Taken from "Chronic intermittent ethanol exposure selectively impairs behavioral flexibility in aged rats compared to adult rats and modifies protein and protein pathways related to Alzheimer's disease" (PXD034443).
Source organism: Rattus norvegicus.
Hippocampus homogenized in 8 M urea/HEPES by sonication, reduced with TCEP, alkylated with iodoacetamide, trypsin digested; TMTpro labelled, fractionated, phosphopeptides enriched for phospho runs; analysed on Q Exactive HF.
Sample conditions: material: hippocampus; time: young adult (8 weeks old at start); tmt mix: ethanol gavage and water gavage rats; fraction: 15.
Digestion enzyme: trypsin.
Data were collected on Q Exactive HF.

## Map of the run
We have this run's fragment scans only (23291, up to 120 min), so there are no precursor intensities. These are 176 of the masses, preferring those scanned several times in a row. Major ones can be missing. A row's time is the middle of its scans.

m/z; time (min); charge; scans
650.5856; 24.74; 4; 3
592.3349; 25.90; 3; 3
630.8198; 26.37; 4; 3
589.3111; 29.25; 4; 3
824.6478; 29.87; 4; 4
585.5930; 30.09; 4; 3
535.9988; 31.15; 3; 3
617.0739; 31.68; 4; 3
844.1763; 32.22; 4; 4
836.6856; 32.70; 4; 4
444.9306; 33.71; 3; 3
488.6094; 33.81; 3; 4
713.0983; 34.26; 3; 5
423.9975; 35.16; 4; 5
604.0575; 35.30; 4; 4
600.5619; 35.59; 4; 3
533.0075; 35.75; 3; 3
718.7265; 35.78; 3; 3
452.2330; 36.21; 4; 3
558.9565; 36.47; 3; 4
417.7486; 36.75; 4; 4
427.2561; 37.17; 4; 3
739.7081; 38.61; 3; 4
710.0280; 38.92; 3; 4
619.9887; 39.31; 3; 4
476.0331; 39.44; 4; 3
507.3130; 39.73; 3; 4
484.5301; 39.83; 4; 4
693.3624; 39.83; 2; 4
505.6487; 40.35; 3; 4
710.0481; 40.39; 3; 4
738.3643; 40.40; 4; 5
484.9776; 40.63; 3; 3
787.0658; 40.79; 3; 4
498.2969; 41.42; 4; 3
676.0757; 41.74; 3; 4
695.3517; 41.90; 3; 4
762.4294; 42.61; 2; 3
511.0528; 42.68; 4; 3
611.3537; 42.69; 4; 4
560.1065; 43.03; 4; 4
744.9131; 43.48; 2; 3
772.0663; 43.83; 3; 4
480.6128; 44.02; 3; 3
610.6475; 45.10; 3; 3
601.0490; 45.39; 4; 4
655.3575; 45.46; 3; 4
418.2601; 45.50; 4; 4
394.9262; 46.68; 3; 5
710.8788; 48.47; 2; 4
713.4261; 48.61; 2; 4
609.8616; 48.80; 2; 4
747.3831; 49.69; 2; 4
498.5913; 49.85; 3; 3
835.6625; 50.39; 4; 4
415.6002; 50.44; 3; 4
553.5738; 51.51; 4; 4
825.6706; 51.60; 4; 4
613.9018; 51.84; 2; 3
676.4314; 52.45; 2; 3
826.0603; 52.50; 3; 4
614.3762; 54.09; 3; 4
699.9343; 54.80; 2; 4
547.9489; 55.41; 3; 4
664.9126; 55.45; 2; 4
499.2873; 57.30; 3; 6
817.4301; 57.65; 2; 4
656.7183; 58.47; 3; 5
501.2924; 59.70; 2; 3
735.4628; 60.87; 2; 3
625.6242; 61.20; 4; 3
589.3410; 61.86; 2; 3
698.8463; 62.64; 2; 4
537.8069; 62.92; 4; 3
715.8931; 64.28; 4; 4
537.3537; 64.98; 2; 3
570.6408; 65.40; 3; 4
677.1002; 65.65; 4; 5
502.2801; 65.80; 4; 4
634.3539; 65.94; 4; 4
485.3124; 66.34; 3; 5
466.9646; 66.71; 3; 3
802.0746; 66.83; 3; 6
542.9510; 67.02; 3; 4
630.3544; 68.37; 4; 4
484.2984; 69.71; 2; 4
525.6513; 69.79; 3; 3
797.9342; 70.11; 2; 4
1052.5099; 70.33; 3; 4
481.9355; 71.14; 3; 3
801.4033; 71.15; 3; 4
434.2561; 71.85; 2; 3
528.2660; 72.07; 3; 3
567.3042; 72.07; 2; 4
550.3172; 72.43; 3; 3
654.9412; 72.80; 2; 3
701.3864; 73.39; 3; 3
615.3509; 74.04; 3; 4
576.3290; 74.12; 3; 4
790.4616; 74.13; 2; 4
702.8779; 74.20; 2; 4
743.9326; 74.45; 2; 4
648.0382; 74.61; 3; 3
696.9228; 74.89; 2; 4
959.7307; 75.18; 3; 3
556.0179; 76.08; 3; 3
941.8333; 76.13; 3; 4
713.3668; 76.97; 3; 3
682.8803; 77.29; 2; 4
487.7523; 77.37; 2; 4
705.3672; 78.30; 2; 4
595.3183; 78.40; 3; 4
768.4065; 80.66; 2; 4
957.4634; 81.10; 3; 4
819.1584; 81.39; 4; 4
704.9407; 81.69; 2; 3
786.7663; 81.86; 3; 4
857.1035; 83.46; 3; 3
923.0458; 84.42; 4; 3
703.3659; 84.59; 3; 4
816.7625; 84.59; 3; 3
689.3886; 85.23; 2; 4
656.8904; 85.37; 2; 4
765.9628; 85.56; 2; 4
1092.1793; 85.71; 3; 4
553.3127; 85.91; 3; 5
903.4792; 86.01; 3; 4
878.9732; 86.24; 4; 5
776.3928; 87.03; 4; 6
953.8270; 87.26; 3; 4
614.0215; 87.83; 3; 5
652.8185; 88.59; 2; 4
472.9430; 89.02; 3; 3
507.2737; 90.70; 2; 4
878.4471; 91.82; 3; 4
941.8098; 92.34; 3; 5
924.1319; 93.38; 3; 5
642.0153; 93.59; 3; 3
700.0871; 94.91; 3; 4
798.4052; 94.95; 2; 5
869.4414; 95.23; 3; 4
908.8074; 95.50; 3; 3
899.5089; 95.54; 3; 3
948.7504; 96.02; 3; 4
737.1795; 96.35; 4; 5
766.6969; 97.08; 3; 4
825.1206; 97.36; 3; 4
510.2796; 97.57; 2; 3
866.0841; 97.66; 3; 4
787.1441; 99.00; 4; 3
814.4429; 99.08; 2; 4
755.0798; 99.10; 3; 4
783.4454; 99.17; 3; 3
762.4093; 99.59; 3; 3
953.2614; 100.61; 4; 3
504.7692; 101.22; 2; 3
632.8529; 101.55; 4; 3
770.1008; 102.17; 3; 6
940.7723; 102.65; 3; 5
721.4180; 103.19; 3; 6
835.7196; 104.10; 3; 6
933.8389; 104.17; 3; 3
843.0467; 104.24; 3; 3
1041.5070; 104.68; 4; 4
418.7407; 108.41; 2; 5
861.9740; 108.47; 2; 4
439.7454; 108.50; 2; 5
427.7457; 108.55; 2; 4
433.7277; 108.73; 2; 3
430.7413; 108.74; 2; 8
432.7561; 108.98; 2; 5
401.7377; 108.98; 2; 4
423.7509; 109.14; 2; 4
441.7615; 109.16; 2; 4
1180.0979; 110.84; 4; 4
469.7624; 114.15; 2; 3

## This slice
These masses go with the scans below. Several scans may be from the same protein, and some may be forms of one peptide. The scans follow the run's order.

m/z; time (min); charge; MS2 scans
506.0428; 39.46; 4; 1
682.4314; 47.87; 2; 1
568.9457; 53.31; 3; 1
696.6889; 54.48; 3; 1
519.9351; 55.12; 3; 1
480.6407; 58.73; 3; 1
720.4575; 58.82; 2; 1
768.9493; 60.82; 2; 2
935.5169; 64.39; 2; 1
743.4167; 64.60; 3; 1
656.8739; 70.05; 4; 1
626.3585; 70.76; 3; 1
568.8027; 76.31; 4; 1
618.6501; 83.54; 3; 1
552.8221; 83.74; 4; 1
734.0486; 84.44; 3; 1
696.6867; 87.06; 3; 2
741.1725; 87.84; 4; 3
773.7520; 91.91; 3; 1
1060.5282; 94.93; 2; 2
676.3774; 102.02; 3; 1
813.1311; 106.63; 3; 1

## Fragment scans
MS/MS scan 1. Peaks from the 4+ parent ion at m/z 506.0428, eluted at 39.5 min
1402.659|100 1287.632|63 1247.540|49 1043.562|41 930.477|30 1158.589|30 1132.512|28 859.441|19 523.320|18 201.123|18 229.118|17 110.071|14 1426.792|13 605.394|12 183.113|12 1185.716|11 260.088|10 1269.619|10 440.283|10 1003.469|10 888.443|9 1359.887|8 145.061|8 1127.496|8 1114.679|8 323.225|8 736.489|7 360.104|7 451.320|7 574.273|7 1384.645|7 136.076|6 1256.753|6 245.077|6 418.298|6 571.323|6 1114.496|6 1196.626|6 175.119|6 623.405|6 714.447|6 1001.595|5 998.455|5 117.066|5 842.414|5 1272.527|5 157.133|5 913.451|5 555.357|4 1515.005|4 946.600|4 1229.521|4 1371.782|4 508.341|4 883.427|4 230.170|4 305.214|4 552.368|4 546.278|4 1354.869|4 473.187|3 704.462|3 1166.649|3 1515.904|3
Peptide: [TMTpro]-YMPQNPHIIATK[TMTpro]
Reliability: highly likely
Runners-up: none close
Peaks accounted for:
110.071	imm. H
136.076	imm. Y
305.214	tag ion
440.283	a1
451.320	y1
552.368	y2
571.323	a2
605.394	y3-H2O
623.405	y3
736.489	y4

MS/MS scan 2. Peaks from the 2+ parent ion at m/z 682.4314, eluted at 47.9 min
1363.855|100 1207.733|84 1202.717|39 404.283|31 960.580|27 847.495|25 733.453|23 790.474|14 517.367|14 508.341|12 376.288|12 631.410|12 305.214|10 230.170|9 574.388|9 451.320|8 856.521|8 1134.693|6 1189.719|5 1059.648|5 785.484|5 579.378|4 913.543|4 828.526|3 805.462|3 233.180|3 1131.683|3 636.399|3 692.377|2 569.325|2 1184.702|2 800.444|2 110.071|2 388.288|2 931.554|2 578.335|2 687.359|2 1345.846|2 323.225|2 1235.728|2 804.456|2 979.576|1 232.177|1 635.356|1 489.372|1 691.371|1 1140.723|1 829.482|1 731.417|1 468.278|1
Peptide: [TMTpro]-VLGPNQK[TMTpro]
Reliability: almost certain
Runners-up: none close
Peaks accounted for:
305.214	tag ion
376.288	a1
404.283	b1
451.320	y1
489.372	a2
517.367	b2
574.388	b3
579.378	y2
785.484	b5
790.474	y4
847.495	y5
913.543	b6
960.580	y6
1363.855	prec

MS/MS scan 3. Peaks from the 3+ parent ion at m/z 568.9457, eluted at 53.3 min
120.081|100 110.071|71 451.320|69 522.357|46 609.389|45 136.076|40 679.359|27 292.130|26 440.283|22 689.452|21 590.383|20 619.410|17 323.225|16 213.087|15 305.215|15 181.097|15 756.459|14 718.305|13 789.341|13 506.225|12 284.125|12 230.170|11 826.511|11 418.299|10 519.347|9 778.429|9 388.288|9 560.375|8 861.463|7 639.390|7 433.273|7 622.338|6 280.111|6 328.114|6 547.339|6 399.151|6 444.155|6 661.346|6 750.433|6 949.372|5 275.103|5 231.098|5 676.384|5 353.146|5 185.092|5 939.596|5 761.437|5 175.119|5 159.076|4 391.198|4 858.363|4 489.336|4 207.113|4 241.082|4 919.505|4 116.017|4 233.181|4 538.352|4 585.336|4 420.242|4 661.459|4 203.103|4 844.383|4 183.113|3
Peptide: YQVDPDAC[Carbamidomethyl]FSAK[TMTpro]
Reliability: almost certain
Runners-up: none close
Peaks accounted for:
120.081	imm. F
136.076	imm. Y
159.076	int(SA)
185.092	int(DP-CO)
213.087	int(DP)
275.103	b2-NH3
284.125	int(PDA)
292.130	b2
305.215	tag ion
328.114	int(DPD)
391.198	b3
399.151	int(DPDA)
444.155	int(PDAC[Carbamidomethyl])
451.320	y1
506.225	b4
522.357	y2
609.389	y3
718.305	b6
756.459	y4
789.341	b7
949.372	b8

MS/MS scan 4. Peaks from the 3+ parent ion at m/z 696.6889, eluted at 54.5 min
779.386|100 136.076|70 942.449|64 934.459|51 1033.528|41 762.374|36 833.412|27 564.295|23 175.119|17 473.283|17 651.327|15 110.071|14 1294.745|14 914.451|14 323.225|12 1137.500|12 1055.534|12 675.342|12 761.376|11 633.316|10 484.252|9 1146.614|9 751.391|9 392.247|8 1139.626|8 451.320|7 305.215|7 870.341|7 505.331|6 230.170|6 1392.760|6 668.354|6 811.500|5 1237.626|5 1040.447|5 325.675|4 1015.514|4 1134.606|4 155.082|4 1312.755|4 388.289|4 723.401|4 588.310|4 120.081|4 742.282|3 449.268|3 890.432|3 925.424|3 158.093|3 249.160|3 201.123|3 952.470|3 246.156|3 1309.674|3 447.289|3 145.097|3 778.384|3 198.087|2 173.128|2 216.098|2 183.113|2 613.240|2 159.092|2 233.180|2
Peptide: [TMTpro]-SGDSQYIVTASSDNLAR
Reliability: almost certain
Runners-up: none close
Peaks accounted for:
136.076	imm. Y
158.093	y1-NH3
173.128	int(VT-CO)
175.119	y1
183.113	int(VT-H2O)
198.087	int(SQ-H2O)
201.123	int(VT)
216.098	int(SQ)
246.156	y2
305.215	tag ion
392.247	b1
449.268	b2
473.283	y4
564.295	b3
588.310	y5
633.316	b4-H2O
651.327	b4
675.342	y6
751.391	a5
761.376	b5-H2O
762.374	y7
779.386	b5
833.412	y8
914.451	a6
925.424	b6-NH3
934.459	y9
942.449	b6
1015.514	y10-H2O
1033.528	y10
1055.534	b7
1146.614	y11
1309.674	y12

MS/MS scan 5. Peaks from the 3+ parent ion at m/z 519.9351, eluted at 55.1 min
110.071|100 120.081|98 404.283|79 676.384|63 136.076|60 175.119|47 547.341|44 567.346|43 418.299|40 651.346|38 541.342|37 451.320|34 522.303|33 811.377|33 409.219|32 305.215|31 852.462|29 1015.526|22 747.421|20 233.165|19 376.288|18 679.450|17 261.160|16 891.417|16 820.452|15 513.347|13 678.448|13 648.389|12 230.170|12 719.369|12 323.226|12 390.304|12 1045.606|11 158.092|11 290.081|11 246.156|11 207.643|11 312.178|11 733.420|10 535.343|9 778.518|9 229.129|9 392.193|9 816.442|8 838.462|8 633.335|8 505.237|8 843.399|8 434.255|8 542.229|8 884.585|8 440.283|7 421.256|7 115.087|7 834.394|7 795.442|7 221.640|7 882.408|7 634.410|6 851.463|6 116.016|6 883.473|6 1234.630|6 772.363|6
Peptide: [TMTpro]-IEEAC[Carbamidomethyl]EIYAR
Reliability: almost certain
Runners-up: none close
Peaks accounted for:
136.076	imm. Y
158.092	y1-NH3
175.119	y1
229.129	y2-NH3
246.156	y2
305.215	tag ion
390.304	a1
392.193	y3-NH3
409.219	y3
418.299	b1
522.303	y4
547.341	b2
633.335	y5-H2O
648.389	a3
651.346	y5
676.384	b3
747.421	b4
811.377	y6
882.408	y7

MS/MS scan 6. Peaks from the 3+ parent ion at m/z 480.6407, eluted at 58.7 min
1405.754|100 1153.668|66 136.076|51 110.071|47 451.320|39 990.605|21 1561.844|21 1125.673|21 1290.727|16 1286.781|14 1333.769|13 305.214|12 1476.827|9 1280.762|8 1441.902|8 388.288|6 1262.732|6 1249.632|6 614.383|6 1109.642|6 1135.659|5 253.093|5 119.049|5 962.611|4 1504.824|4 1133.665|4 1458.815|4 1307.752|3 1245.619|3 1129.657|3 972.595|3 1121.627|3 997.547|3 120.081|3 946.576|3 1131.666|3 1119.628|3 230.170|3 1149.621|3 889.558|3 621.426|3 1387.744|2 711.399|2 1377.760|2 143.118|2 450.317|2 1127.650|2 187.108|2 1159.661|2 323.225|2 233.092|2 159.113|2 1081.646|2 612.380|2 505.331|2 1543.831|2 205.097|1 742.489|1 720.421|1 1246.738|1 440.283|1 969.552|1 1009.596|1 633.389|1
Peptide: [TMTpro]-SLQSVGLK[TMTpro]
Reliability: highly likely
Runners-up: none close
Peaks accounted for:
305.214	tag ion
451.320	y1
505.331	b2
621.426	y3
633.389	b3
720.421	b4

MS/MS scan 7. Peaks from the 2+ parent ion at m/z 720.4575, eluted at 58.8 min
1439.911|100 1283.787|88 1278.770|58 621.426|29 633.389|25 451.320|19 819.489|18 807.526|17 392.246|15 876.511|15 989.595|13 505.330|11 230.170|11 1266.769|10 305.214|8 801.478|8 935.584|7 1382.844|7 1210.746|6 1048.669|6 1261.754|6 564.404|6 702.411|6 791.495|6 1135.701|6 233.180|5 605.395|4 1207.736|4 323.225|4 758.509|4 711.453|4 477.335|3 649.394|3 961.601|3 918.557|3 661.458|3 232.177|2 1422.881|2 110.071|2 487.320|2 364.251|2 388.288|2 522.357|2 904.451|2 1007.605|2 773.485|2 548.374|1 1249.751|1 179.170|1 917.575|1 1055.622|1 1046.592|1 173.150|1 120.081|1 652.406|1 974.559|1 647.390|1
Same neutral mass as scan 6, at another charge and at about the same time. Recurring here: scan 6's b2, b3, y1 and y3.
Peptide: [TMTpro]-SLQSVGLK[TMTpro]
Reliability: almost certain
Runners-up: none close
Peaks accounted for:
305.214	tag ion
364.251	a1
392.246	b1
451.320	y1
477.335	a2
487.320	b2-H2O
505.330	b2
564.404	y2
605.395	a3
621.426	y3
633.389	b3
702.411	b4-H2O
711.453	prec-H2O^2+
791.495	a5
801.478	b5-H2O
807.526	y5
819.489	b5
876.511	b6
917.575	y6-H2O
918.557	y6-NH3
935.584	y6
961.601	a7
989.595	b7
1048.669	y7
1439.911	prec

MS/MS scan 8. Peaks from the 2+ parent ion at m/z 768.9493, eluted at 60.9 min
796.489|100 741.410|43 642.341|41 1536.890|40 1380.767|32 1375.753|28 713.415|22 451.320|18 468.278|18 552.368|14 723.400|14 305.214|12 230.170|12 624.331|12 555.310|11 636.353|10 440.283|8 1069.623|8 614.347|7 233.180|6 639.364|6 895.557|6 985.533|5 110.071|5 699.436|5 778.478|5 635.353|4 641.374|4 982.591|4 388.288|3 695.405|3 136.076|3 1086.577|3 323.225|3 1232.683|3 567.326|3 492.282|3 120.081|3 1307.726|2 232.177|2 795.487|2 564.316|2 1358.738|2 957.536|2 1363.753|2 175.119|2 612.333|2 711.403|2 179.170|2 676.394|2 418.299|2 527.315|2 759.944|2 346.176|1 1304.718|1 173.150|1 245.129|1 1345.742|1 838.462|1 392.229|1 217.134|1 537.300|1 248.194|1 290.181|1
Peptide: [TMTpro]-YSSVPFTK[TMTpro]
Reliability: almost certain
Runners-up: none close
Peaks accounted for:
120.081	imm. F
136.076	imm. Y
217.134	int(PF-CO)
245.129	int(PF)
305.214	tag ion
346.176	int(PFT)
440.283	a1
451.320	y1
468.278	b1
527.315	a2
537.300	b2-H2O
552.368	y2
555.310	b2
614.347	a3
624.331	b3-H2O
642.341	b3
699.436	y3
713.415	a4
723.400	b4-H2O
741.410	b4
759.944	prec-H2O^2+
778.478	y4-H2O
796.489	y4
838.462	b5
895.557	y5
957.536	a6
982.591	y6
985.533	b6
1069.623	y7
1086.577	b7
1536.890	prec

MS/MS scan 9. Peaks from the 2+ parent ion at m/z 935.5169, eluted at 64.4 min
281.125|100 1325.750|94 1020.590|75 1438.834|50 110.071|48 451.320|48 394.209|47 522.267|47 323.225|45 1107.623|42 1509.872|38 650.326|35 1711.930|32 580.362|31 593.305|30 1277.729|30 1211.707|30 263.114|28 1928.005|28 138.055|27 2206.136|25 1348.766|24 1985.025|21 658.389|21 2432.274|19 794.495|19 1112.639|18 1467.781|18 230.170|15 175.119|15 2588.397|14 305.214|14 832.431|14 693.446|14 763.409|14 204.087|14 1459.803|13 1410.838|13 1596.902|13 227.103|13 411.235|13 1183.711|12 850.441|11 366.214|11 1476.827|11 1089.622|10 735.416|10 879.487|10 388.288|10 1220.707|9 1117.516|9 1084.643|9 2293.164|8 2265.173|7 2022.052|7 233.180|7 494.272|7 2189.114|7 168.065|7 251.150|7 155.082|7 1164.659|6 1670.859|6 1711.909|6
Peptide: [Acetyl]-THLQAGLSPETLEK[TMTpro]
Reliability: almost certain
Runners-up: none close
Peaks accounted for:
110.071	imm. H
227.103	int(PE)
251.150	int(HL)
263.114	b2-H2O
281.125	b2
305.214	tag ion
366.214	a3
394.209	b3
451.320	y1
494.272	a4
522.267	b4
580.362	y2
593.305	b5
650.326	b6
693.446	y3
735.416	a7
763.409	b7
794.495	y4
832.431	b8-H2O
850.441	b8
1020.590	y6
1107.623	y7
1220.707	y8
1277.729	y9
1348.766	y10
1459.803	y11-NH3
1476.827	y11

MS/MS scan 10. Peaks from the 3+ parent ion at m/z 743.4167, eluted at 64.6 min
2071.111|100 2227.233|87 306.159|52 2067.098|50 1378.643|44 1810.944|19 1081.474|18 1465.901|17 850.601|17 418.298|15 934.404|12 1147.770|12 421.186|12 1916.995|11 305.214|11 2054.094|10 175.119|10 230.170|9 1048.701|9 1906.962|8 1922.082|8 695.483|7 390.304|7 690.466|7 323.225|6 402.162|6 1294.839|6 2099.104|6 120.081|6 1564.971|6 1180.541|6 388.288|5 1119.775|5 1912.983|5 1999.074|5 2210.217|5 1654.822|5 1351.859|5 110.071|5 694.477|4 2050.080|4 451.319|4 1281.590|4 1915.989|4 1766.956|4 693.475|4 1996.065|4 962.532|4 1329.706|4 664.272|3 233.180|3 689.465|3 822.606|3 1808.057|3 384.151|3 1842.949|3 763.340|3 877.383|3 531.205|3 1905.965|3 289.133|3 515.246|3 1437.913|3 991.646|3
Peptide: [TMTpro]-IK[TMTpro]PTVFGNVQDDMR
Reliability: almost certain
Runners-up: none close
Peaks accounted for:
120.081	imm. F
175.119	y1
289.133	y2-NH3
305.214	tag ion
306.159	y2
390.304	a1
418.298	b1
421.186	y3
664.272	y5
763.340	y6
822.606	a2
850.601	b2
877.383	y7
934.404	y8
1048.701	b4
1081.474	y9
1119.775	a5
1147.770	b5
1180.541	y10
1281.590	y11
1294.839	b6
1351.859	b7
1378.643	y12
1437.913	a8
1465.901	b8
1564.971	b9
1808.057	b11
1810.944	y13

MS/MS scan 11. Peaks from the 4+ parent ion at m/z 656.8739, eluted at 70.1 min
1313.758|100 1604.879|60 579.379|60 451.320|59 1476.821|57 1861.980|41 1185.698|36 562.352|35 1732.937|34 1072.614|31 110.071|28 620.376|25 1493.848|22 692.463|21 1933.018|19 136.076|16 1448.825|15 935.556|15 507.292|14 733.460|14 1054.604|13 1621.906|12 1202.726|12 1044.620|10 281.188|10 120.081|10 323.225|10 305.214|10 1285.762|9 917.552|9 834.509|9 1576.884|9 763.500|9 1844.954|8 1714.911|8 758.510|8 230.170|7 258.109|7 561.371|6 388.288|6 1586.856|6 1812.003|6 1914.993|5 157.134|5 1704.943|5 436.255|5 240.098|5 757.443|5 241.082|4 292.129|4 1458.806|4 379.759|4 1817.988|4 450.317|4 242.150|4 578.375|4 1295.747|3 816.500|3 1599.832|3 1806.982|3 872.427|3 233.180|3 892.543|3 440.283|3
Peptide: [TMTpro]-MAIITTHLQYQQEAIQK[TMTpro]
Reliability: almost certain
Runners-up: none close
Peaks accounted for:
110.071	imm. H
136.076	imm. Y
240.098	int(QE-H2O)
242.150	int(LQ)
258.109	int(QE)
292.129	int(QY)
305.214	tag ion
436.255	b1
451.320	y1
507.292	b2
561.371	y2-H2O
562.352	y2-NH3
579.379	y2
620.376	b3
692.463	y3
733.460	b4
763.500	y4
816.500	b5-H2O
834.509	b5
892.543	y5
917.552	b6-H2O
935.556	b6
1044.620	a7
1054.604	b7-H2O
1072.614	b7
1185.698	b8
1285.762	a9
1295.747	b9-H2O
1313.758	b9
1448.825	a10
1458.806	b10-H2O
1476.821	b10
1576.884	a11
1586.856	b11-H2O
1604.879	b11
1704.943	a12
1732.937	b12
1844.954	b13-NH3
1861.980	b13
1914.993	b14-H2O
1933.018	b14

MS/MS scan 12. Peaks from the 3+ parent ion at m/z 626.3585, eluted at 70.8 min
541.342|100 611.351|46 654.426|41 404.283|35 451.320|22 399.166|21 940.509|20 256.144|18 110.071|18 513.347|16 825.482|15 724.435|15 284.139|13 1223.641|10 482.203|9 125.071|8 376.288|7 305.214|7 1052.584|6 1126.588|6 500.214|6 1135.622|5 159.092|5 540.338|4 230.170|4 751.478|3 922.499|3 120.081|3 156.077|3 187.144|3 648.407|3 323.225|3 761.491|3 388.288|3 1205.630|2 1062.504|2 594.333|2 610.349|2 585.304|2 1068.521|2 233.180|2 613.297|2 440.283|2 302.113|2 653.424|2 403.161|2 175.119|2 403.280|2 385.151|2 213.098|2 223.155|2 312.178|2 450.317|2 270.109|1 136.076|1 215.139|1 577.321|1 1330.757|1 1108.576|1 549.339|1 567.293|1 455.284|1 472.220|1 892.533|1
Peptide: [TMTpro]-VHIPWDTLC[Carbamidomethyl]K[TMTpro]
Reliability: almost certain
Runners-up: none close
Peaks accounted for:
110.071	imm. H
159.092	imm. W
187.144	int(TL-CO)
215.139	int(TL)
256.144	int(PW-CO)
284.139	int(PW)
302.113	int(WD)
305.214	tag ion
376.288	a1
385.151	int(WDT-H2O)
399.166	int(PWD)
403.161	int(WDT)
404.283	b1
451.320	y1
500.214	int(PWDT)
513.347	a2
541.342	b2
577.321	b7^2+
611.351	y2
613.297	int(PWDTL)
654.426	b3
724.435	y3
751.478	b4
825.482	y4
922.499	y5-H2O
940.509	y5
1052.584	b6
1108.576	y6-H2O
1126.588	y6
1135.622	b7-H2O
1205.630	y7-H2O
1223.641	y7

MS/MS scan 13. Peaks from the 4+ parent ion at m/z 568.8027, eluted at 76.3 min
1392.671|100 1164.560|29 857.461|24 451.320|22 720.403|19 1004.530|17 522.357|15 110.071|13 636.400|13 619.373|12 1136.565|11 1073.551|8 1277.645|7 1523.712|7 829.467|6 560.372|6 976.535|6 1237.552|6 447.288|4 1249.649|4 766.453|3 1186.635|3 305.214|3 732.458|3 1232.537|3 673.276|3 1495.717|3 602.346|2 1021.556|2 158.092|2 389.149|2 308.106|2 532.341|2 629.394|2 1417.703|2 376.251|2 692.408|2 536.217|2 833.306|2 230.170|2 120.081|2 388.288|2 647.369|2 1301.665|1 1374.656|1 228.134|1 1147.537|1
Peptide: [TMTpro]-AALC[Carbamidomethyl]HFC[Carbamidomethyl]IDMLNAK[TMTpro]
Reliability: almost certain
Runners-up: none close
Peaks accounted for:
110.071	imm. H
120.081	imm. F
228.134	int(LN)
305.214	tag ion
308.106	int(FC[Carbamidomethyl])
376.251	b1
389.149	int(C[Carbamidomethyl]ID)
447.288	b2
451.320	y1
522.357	y2
536.217	int(FC[Carbamidomethyl]ID)
560.372	b3
619.373	y3-NH3
636.400	y3
692.408	a4
720.403	b4
732.458	y4-NH3
829.467	a5
857.461	b5
976.535	a6
1004.530	b6
1136.565	a7
1164.560	b7
1249.649	a8
1277.645	b8
1374.656	b9-H2O
1392.671	b9
1495.717	a10
1523.712	b10

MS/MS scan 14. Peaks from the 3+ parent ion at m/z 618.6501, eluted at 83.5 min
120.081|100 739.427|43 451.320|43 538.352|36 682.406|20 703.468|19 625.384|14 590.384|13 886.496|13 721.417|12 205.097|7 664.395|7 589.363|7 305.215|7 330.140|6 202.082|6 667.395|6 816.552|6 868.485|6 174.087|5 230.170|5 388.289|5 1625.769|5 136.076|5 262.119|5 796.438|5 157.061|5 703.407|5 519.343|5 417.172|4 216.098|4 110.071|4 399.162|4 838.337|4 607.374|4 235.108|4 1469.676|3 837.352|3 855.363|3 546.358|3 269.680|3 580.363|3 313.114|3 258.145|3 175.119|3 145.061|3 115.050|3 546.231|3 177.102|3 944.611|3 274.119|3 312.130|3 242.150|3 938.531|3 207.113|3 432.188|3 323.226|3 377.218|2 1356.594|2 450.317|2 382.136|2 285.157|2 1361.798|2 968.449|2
Peptide: NSQSFFSGLFGGSSK[TMTpro]
Reliability: almost certain
Runners-up: none close
Peaks accounted for:
115.050	int(GG)
120.081	imm. F
145.061	int(SG)
174.087	a2
177.102	int(FG-CO)
202.082	b2
205.097	int(FG)
207.113	int(SF-CO)
216.098	int(SQ)
235.108	int(SF)
258.145	int(SGL)
262.119	int(FGG)
269.680	y2^2+
305.215	tag ion
312.130	b3-H2O
313.114	b3-NH3
330.140	b3
399.162	b4-H2O
417.172	b4
451.320	y1
538.352	y2
546.231	b5-H2O
607.374	y3-H2O
625.384	y3
664.395	y4-H2O
682.406	y4
721.417	y5-H2O
739.427	y5
837.352	b8-H2O
838.337	b8-NH3
855.363	b8
868.485	y6-H2O
886.496	y6
968.449	b9

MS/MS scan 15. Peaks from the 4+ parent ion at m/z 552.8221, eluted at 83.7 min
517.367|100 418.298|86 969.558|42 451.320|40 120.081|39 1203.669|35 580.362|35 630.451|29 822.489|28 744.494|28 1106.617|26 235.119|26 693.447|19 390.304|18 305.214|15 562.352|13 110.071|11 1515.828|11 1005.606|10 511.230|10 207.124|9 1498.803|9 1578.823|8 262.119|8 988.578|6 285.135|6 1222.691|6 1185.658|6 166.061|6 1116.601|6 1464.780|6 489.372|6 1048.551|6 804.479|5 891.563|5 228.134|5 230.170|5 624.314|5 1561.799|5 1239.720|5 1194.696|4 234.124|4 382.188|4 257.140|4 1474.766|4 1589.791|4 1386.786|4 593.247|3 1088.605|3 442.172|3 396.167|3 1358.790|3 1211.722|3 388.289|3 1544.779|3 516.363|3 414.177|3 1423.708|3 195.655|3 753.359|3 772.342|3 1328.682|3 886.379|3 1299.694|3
Peptide: [TMTpro]-IVLNFNPHFEIEK[TMTpro]
Reliability: almost certain
Runners-up: none close
Peaks accounted for:
110.071	imm. H
120.081	imm. F
207.124	int(PH-CO)
228.134	int(LN)
234.124	int(NF-CO)
235.119	int(PH)
257.140	int(HF-CO)
262.119	int(NF)
285.135	int(HF)
305.214	tag ion
382.188	int(PHF)
390.304	a1
396.167	int(HFE-H2O)
414.177	int(HFE)
418.298	b1
451.320	y1
489.372	a2
511.230	int(PHFE)
517.367	b2
562.352	y2-H2O
580.362	y2
624.314	int(PHFEI)
630.451	b3
693.447	y3
744.494	b4
753.359	int(PHFEIE)
804.479	y4-H2O
822.489	y4
891.563	b5
969.558	y5
988.578	b6-NH3
1005.606	b6
1088.605	y6-H2O
1106.617	y6
1185.658	y7-H2O
1203.669	y7
1211.722	a8
1222.691	b8-NH3
1239.720	b8
1299.694	y8-H2O
1358.790	a9
1386.786	b9
1464.780	y9
1498.803	b10-NH3
1515.828	b10
1561.799	y10-NH3
1578.823	y10

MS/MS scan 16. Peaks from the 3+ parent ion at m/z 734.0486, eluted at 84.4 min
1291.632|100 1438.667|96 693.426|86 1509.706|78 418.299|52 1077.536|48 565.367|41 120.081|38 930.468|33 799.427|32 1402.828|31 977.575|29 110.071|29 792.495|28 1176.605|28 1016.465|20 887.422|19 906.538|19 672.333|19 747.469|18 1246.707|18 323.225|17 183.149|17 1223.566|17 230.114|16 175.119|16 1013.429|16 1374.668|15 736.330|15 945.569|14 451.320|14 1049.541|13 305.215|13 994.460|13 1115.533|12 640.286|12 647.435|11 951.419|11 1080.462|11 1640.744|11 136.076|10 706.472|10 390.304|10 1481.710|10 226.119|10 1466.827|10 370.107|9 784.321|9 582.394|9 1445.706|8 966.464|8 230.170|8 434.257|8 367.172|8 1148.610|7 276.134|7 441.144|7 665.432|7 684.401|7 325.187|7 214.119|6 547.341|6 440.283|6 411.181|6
Peptide: [TMTpro]-IFQVNAPINC[Carbamidomethyl]VC[Carbamidomethyl]LHPN
Reliability: almost certain
Runners-up: none close
Peaks accounted for:
110.071	imm. H
120.081	imm. F
230.114	y2
305.215	tag ion
325.187	int(PIN)
367.172	y3
390.304	a1
411.181	int(C[Carbamidomethyl]LH)
418.299	b1
565.367	b2
640.286	y5
665.432	a3
693.426	b3
792.495	b4
906.538	b5
977.575	b6
1013.429	y8
1223.566	y10

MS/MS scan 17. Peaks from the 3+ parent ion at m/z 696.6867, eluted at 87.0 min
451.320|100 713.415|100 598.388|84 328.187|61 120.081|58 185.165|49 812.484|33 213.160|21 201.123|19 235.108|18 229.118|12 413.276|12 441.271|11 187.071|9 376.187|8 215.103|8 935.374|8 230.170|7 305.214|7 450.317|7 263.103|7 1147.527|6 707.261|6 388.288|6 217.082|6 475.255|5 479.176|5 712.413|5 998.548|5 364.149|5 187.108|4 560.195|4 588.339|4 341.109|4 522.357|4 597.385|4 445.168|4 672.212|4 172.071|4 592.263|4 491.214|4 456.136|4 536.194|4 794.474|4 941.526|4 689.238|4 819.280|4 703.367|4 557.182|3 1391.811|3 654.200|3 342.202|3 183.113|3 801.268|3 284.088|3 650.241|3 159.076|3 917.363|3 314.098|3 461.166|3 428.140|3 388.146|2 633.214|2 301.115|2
Peptide: VIDIFDTDGNGEVDFK[TMTpro]
Reliability: almost certain
Runners-up: none close
Peaks accounted for:
120.081	imm. F
159.076	int(GE-CO)
172.071	int(GN)
185.165	a2
187.071	int(GE)
187.108	int(VD-CO)
201.123	int(ID-CO)
213.160	b2
215.103	int(VD)
217.082	int(DT)
229.118	int(ID)
235.108	int(FD-CO)
263.103	int(FD)
301.115	int(NGE)
305.214	tag ion
328.187	b3
342.202	int(IDI)
364.149	int(FDT)
376.187	int(DIF)
388.146	int(TDGN)
413.276	a4
441.271	b4
451.320	y1
479.176	int(FDTD)
491.214	int(DIFD)
588.339	b5
598.388	y2
703.367	b6
713.415	y3
794.474	y4-H2O
812.484	y4
941.526	y5
998.548	y6
1147.527	b11

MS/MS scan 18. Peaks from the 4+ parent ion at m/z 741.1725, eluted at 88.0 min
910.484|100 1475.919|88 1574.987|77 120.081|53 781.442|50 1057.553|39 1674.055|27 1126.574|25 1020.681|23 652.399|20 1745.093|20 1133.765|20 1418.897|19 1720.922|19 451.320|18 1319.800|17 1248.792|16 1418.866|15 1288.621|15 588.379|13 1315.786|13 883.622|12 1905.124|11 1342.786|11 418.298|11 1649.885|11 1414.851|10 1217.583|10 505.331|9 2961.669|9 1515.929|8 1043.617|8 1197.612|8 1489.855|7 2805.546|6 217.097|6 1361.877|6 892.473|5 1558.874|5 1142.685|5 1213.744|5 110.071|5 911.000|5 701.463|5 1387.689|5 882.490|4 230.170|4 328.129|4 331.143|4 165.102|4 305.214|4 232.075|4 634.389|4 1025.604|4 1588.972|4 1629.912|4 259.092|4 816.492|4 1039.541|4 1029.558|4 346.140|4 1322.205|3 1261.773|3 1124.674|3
Peptide: [TMTpro]-ISFEEFC[Carbamidomethyl]AVVGGLDIHK[TMTpro]K[TMTpro]
Reliability: almost certain
Runners-up: none close
Peaks accounted for:
110.071	imm. H
120.081	imm. F
232.075	int(C[Carbamidomethyl]A)
259.092	int(EE)
305.214	tag ion
331.143	int(C[Carbamidomethyl]AV)
418.298	b1
451.320	y1
505.331	b2
634.389	b3-H2O
652.399	b3
781.442	b4
882.490	a5
883.622	y2
892.473	b5-H2O
910.484	b5
1020.681	y3
1029.558	a6
1039.541	b6-H2O
1057.553	b6
1133.765	y4
1217.583	b7
1248.792	y5
1288.621	b8
1361.877	y6
1387.689	b9
1418.897	y7
1475.919	y8
1574.987	y9
1674.055	y10
1745.093	y11
1905.124	y12
2961.669	prec

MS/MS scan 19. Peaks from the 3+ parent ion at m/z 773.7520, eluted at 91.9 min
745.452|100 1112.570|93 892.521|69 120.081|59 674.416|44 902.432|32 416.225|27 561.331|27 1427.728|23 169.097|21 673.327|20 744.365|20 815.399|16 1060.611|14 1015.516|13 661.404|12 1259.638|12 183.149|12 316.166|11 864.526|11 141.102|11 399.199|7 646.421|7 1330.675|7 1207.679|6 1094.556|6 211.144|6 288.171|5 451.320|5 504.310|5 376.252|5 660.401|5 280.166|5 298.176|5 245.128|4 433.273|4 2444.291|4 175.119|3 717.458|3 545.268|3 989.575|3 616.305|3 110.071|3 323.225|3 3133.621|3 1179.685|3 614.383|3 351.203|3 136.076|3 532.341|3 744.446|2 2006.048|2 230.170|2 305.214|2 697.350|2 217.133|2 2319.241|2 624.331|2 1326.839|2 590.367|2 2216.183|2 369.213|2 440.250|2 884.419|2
Peptide: [TMTpro]-AGAGLAFPAFPLSAAGAEPGSR
Reliability: almost certain
Runners-up: none close
Peaks accounted for:
120.081	imm. F
141.102	int(PA-CO)
169.097	int(PA)
175.119	y1
183.149	int(PL-CO)
211.144	int(PL)
217.133	int(FP-CO)
245.128	int(FP)
280.166	int(PLS-H2O)
298.176	int(PLS)
305.214	tag ion
316.166	int(AFP)
369.213	int(PLSA)
376.252	b1
399.199	y4-NH3
416.225	y4
433.273	b2
440.250	int(PLSAA)
504.310	b3
545.268	y5
561.331	b4
616.305	y6
646.421	a5
673.327	y7
674.416	b5
717.458	a6
744.365	y8
745.452	b6
815.399	y9
864.526	a7
884.419	y10-H2O
892.521	b7
902.432	y10
989.575	b8
1015.516	y11
1060.611	b9
1094.556	y12-H2O
1112.570	y12
1179.685	a10
1207.679	b10
1259.638	y13
1330.675	y14
1427.728	y15
2319.241	prec

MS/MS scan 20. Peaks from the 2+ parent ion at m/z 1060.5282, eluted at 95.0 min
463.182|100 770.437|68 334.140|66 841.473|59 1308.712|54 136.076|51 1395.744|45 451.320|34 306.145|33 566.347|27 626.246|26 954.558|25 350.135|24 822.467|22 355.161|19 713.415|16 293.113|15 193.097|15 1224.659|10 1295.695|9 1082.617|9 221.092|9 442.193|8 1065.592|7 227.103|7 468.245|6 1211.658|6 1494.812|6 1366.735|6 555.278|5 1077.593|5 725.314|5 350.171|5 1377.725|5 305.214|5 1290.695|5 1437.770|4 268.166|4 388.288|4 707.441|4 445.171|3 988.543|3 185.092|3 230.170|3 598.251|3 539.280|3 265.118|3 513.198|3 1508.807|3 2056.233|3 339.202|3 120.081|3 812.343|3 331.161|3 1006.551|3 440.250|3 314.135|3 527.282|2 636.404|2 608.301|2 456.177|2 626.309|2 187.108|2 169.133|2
Peptide: [Acetyl]-AGYEYVSPEQLAGFDK[TMTpro]
Reliability: almost certain
Runners-up: none close
Peaks accounted for:
120.081	imm. F
136.076	imm. Y
185.092	int(SP)
187.108	int(VS)
193.097	int(GY-CO)
221.092	int(GY)
227.103	int(PE)
265.118	int(YE-CO)
293.113	int(YE)
305.214	tag ion
306.145	a3
314.135	int(SPE)
334.140	b3
350.135	int(GYE)
350.171	int(YVS)
355.161	int(PEQ)
442.193	int(SPEQ)
445.171	b4-H2O
451.320	y1
456.177	int(YEY)
463.182	b4
468.245	int(PEQL)
513.198	int(GYEY)
539.280	int(PEQLA)
566.347	y2
598.251	a5
626.246	b5
713.415	y3
725.314	b6
770.437	y4
812.343	b7
841.473	y5
954.558	y6
1065.592	y7-NH3
1082.617	y7
1211.658	y8
1290.695	y9-H2O
1308.712	y9
1377.725	y10-H2O
1395.744	y10
1494.812	y11

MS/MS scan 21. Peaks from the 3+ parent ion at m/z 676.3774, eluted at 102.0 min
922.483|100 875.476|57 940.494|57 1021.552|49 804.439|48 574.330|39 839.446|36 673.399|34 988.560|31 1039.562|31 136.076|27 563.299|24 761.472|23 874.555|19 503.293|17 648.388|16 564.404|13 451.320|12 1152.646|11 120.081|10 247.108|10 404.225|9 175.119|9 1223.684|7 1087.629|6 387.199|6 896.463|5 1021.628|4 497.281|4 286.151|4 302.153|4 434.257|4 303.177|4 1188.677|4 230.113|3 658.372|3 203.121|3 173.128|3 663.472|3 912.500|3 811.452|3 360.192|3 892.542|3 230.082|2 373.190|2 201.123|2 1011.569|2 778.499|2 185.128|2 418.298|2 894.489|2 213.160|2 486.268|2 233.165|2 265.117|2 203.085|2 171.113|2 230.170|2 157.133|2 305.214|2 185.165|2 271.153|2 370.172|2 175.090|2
Peptide: [TMTpro]-EELYTVLAMVAVTQR
Reliability: almost certain
Runners-up: none close
Peaks accounted for:
136.076	imm. Y
157.133	int(LA-CO)
171.113	int(VA)
173.128	int(TV-CO)
175.090	int(AM-CO)
175.119	y1
185.128	int(LA)
185.165	int(VL-CO)
201.123	int(TV)
203.085	int(AM)
213.160	int(VL)
230.113	int(TQ)
247.108	int(YT-H2O)
265.117	int(YT)
286.151	y2-NH3
302.153	int(AMV)
303.177	y2
305.214	tag ion
373.190	int(AMVA)
387.199	y3-NH3
404.225	y3
434.257	b1
486.268	y4-NH3
503.293	y4
563.299	b2
574.330	y5
648.388	a3
658.372	b3-H2O
673.399	y6
804.439	y7
811.452	a4
839.446	b4
875.476	y8
912.500	a5
922.483	b5-H2O
940.494	b5
988.560	y9
1011.569	a6
1021.552	b6-H2O
1039.562	b6
1087.629	y10
1152.646	b7
1188.677	y11
1223.684	b8

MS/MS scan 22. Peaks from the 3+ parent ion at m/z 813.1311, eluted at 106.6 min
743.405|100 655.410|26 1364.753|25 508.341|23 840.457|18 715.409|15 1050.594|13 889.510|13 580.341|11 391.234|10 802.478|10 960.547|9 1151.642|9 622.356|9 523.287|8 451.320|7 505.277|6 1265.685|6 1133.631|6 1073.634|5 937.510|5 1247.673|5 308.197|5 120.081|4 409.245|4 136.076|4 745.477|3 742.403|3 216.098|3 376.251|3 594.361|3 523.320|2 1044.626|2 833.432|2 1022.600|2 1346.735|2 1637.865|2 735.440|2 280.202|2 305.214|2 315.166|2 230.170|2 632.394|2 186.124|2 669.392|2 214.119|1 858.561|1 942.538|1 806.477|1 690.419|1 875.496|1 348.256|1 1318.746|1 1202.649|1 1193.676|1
Peptide: [TMTpro]-AFGYPPLTNVLASFFGK[TMTpro]
Reliability: almost certain
Runners-up: none close
Peaks accounted for:
120.081	imm. F
136.076	imm. Y
186.124	int(NV-CO)
214.119	int(NV)
216.098	int(TN)
305.214	tag ion
308.197	int(PPL)
315.166	int(TNV)
348.256	a1
376.251	b1
409.245	int(PPLT)
451.320	y1
508.341	y2
523.287	int(PPLTN)
523.320	b2
580.341	b3
622.356	int(PPLTNV)
655.410	y3
715.409	a4
743.405	b4
802.478	y4
840.457	b5
889.510	y5
937.510	b6
942.538	y6-H2O
960.547	y6
1022.600	a7
1050.594	b7
1073.634	y7
1133.631	b8-H2O
1151.642	b8
1247.673	b9-H2O
1265.685	b9
1346.735	b10-H2O
1364.753	b10

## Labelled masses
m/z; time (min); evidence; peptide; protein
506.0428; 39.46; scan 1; [TMTpro]-YMPQNPHIIATK[TMTpro]; Rbbp7
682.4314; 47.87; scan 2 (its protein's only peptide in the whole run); [TMTpro]-VLGPNQK[TMTpro]; Mtmr10 (rests on one peptide)
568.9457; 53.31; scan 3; YQVDPDAC[Carbamidomethyl]FSAK[TMTpro]; Vdac1
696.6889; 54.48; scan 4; [TMTpro]-SGDSQYIVTASSDNLAR; Mlst8
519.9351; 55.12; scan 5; [TMTpro]-IEEAC[Carbamidomethyl]EIYAR; Napa
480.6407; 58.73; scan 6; [TMTpro]-SLQSVGLK[TMTpro]; Kyat1
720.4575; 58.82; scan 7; [TMTpro]-SLQSVGLK[TMTpro]; Kyat1
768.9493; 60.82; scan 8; [TMTpro]-YSSVPFTK[TMTpro]; Exoc7
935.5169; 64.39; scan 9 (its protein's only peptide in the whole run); [Acetyl]-THLQAGLSPETLEK[TMTpro]; Clvs2 (rests on one peptide)
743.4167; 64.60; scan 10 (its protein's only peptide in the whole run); [TMTpro]-IK[TMTpro]PTVFGNVQDDMR; Aldh1b1 (rests on one peptide)
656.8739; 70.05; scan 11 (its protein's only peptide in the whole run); [TMTpro]-MAIITTHLQYQQEAIQK[TMTpro]; Borcs7 (rests on one peptide)
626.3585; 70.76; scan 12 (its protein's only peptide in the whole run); [TMTpro]-VHIPWDTLC[Carbamidomethyl]K[TMTpro]; Ano3 (rests on one peptide)
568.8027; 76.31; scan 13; [TMTpro]-AALC[Carbamidomethyl]HFC[Carbamidomethyl]IDMLNAK[TMTpro]; Napa
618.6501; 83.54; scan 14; NSQSFFSGLFGGSSK[TMTpro]; Napa
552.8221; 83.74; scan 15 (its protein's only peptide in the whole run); [TMTpro]-IVLNFNPHFEIEK[TMTpro]; Nrp2 (rests on one peptide)
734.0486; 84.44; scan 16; [TMTpro]-IFQVNAPINC[Carbamidomethyl]VC[Carbamidomethyl]LHPN; Mlst8
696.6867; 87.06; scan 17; VIDIFDTDGNGEVDFK[TMTpro]; Ppp3r1
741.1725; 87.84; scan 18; [TMTpro]-ISFEEFC[Carbamidomethyl]AVVGGLDIHK[TMTpro]K[TMTpro]; Ppp3r1
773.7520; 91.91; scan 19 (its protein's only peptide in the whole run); [TMTpro]-AGAGLAFPAFPLSAAGAEPGSR; Crppa (rests on one peptide)
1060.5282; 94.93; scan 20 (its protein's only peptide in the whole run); [Acetyl]-AGYEYVSPEQLAGFDK[TMTpro]; Selenoi (rests on one peptide)
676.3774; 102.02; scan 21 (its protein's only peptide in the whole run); [TMTpro]-EELYTVLAMVAVTQR; Synrg (rests on one peptide)
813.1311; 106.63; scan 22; [TMTpro]-AFGYPPLTNVLASFFGK[TMTpro]; Kyat1

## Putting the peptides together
- Scans 4 and 16: 2 peptides of Target of rapamycin complex subunit LST8 (Mlst8, Q9Z2K5). These scans cover residues 124-139 and 279-295 of its 326 residues.
- Scans 5, 13 and 14: 3 peptides of Alpha-soluble NSF attachment protein (Napa, P54921). These scans cover residues 23-47 and 209-222 of its 295 residues.
- Scans 6, 7 and 22: 2 peptides of Kynurenine--oxoglutarate transaminase 1 (Kyat1, Q08415). These scans cover residues 66-82 and 323-330 of its 423 residues.
- Scans 17 and 18: 2 peptides of Calcineurin subunit B type 1 (Ppp3r1, P63100). These scans cover residues 58-73 and 148-165 of its 170 residues.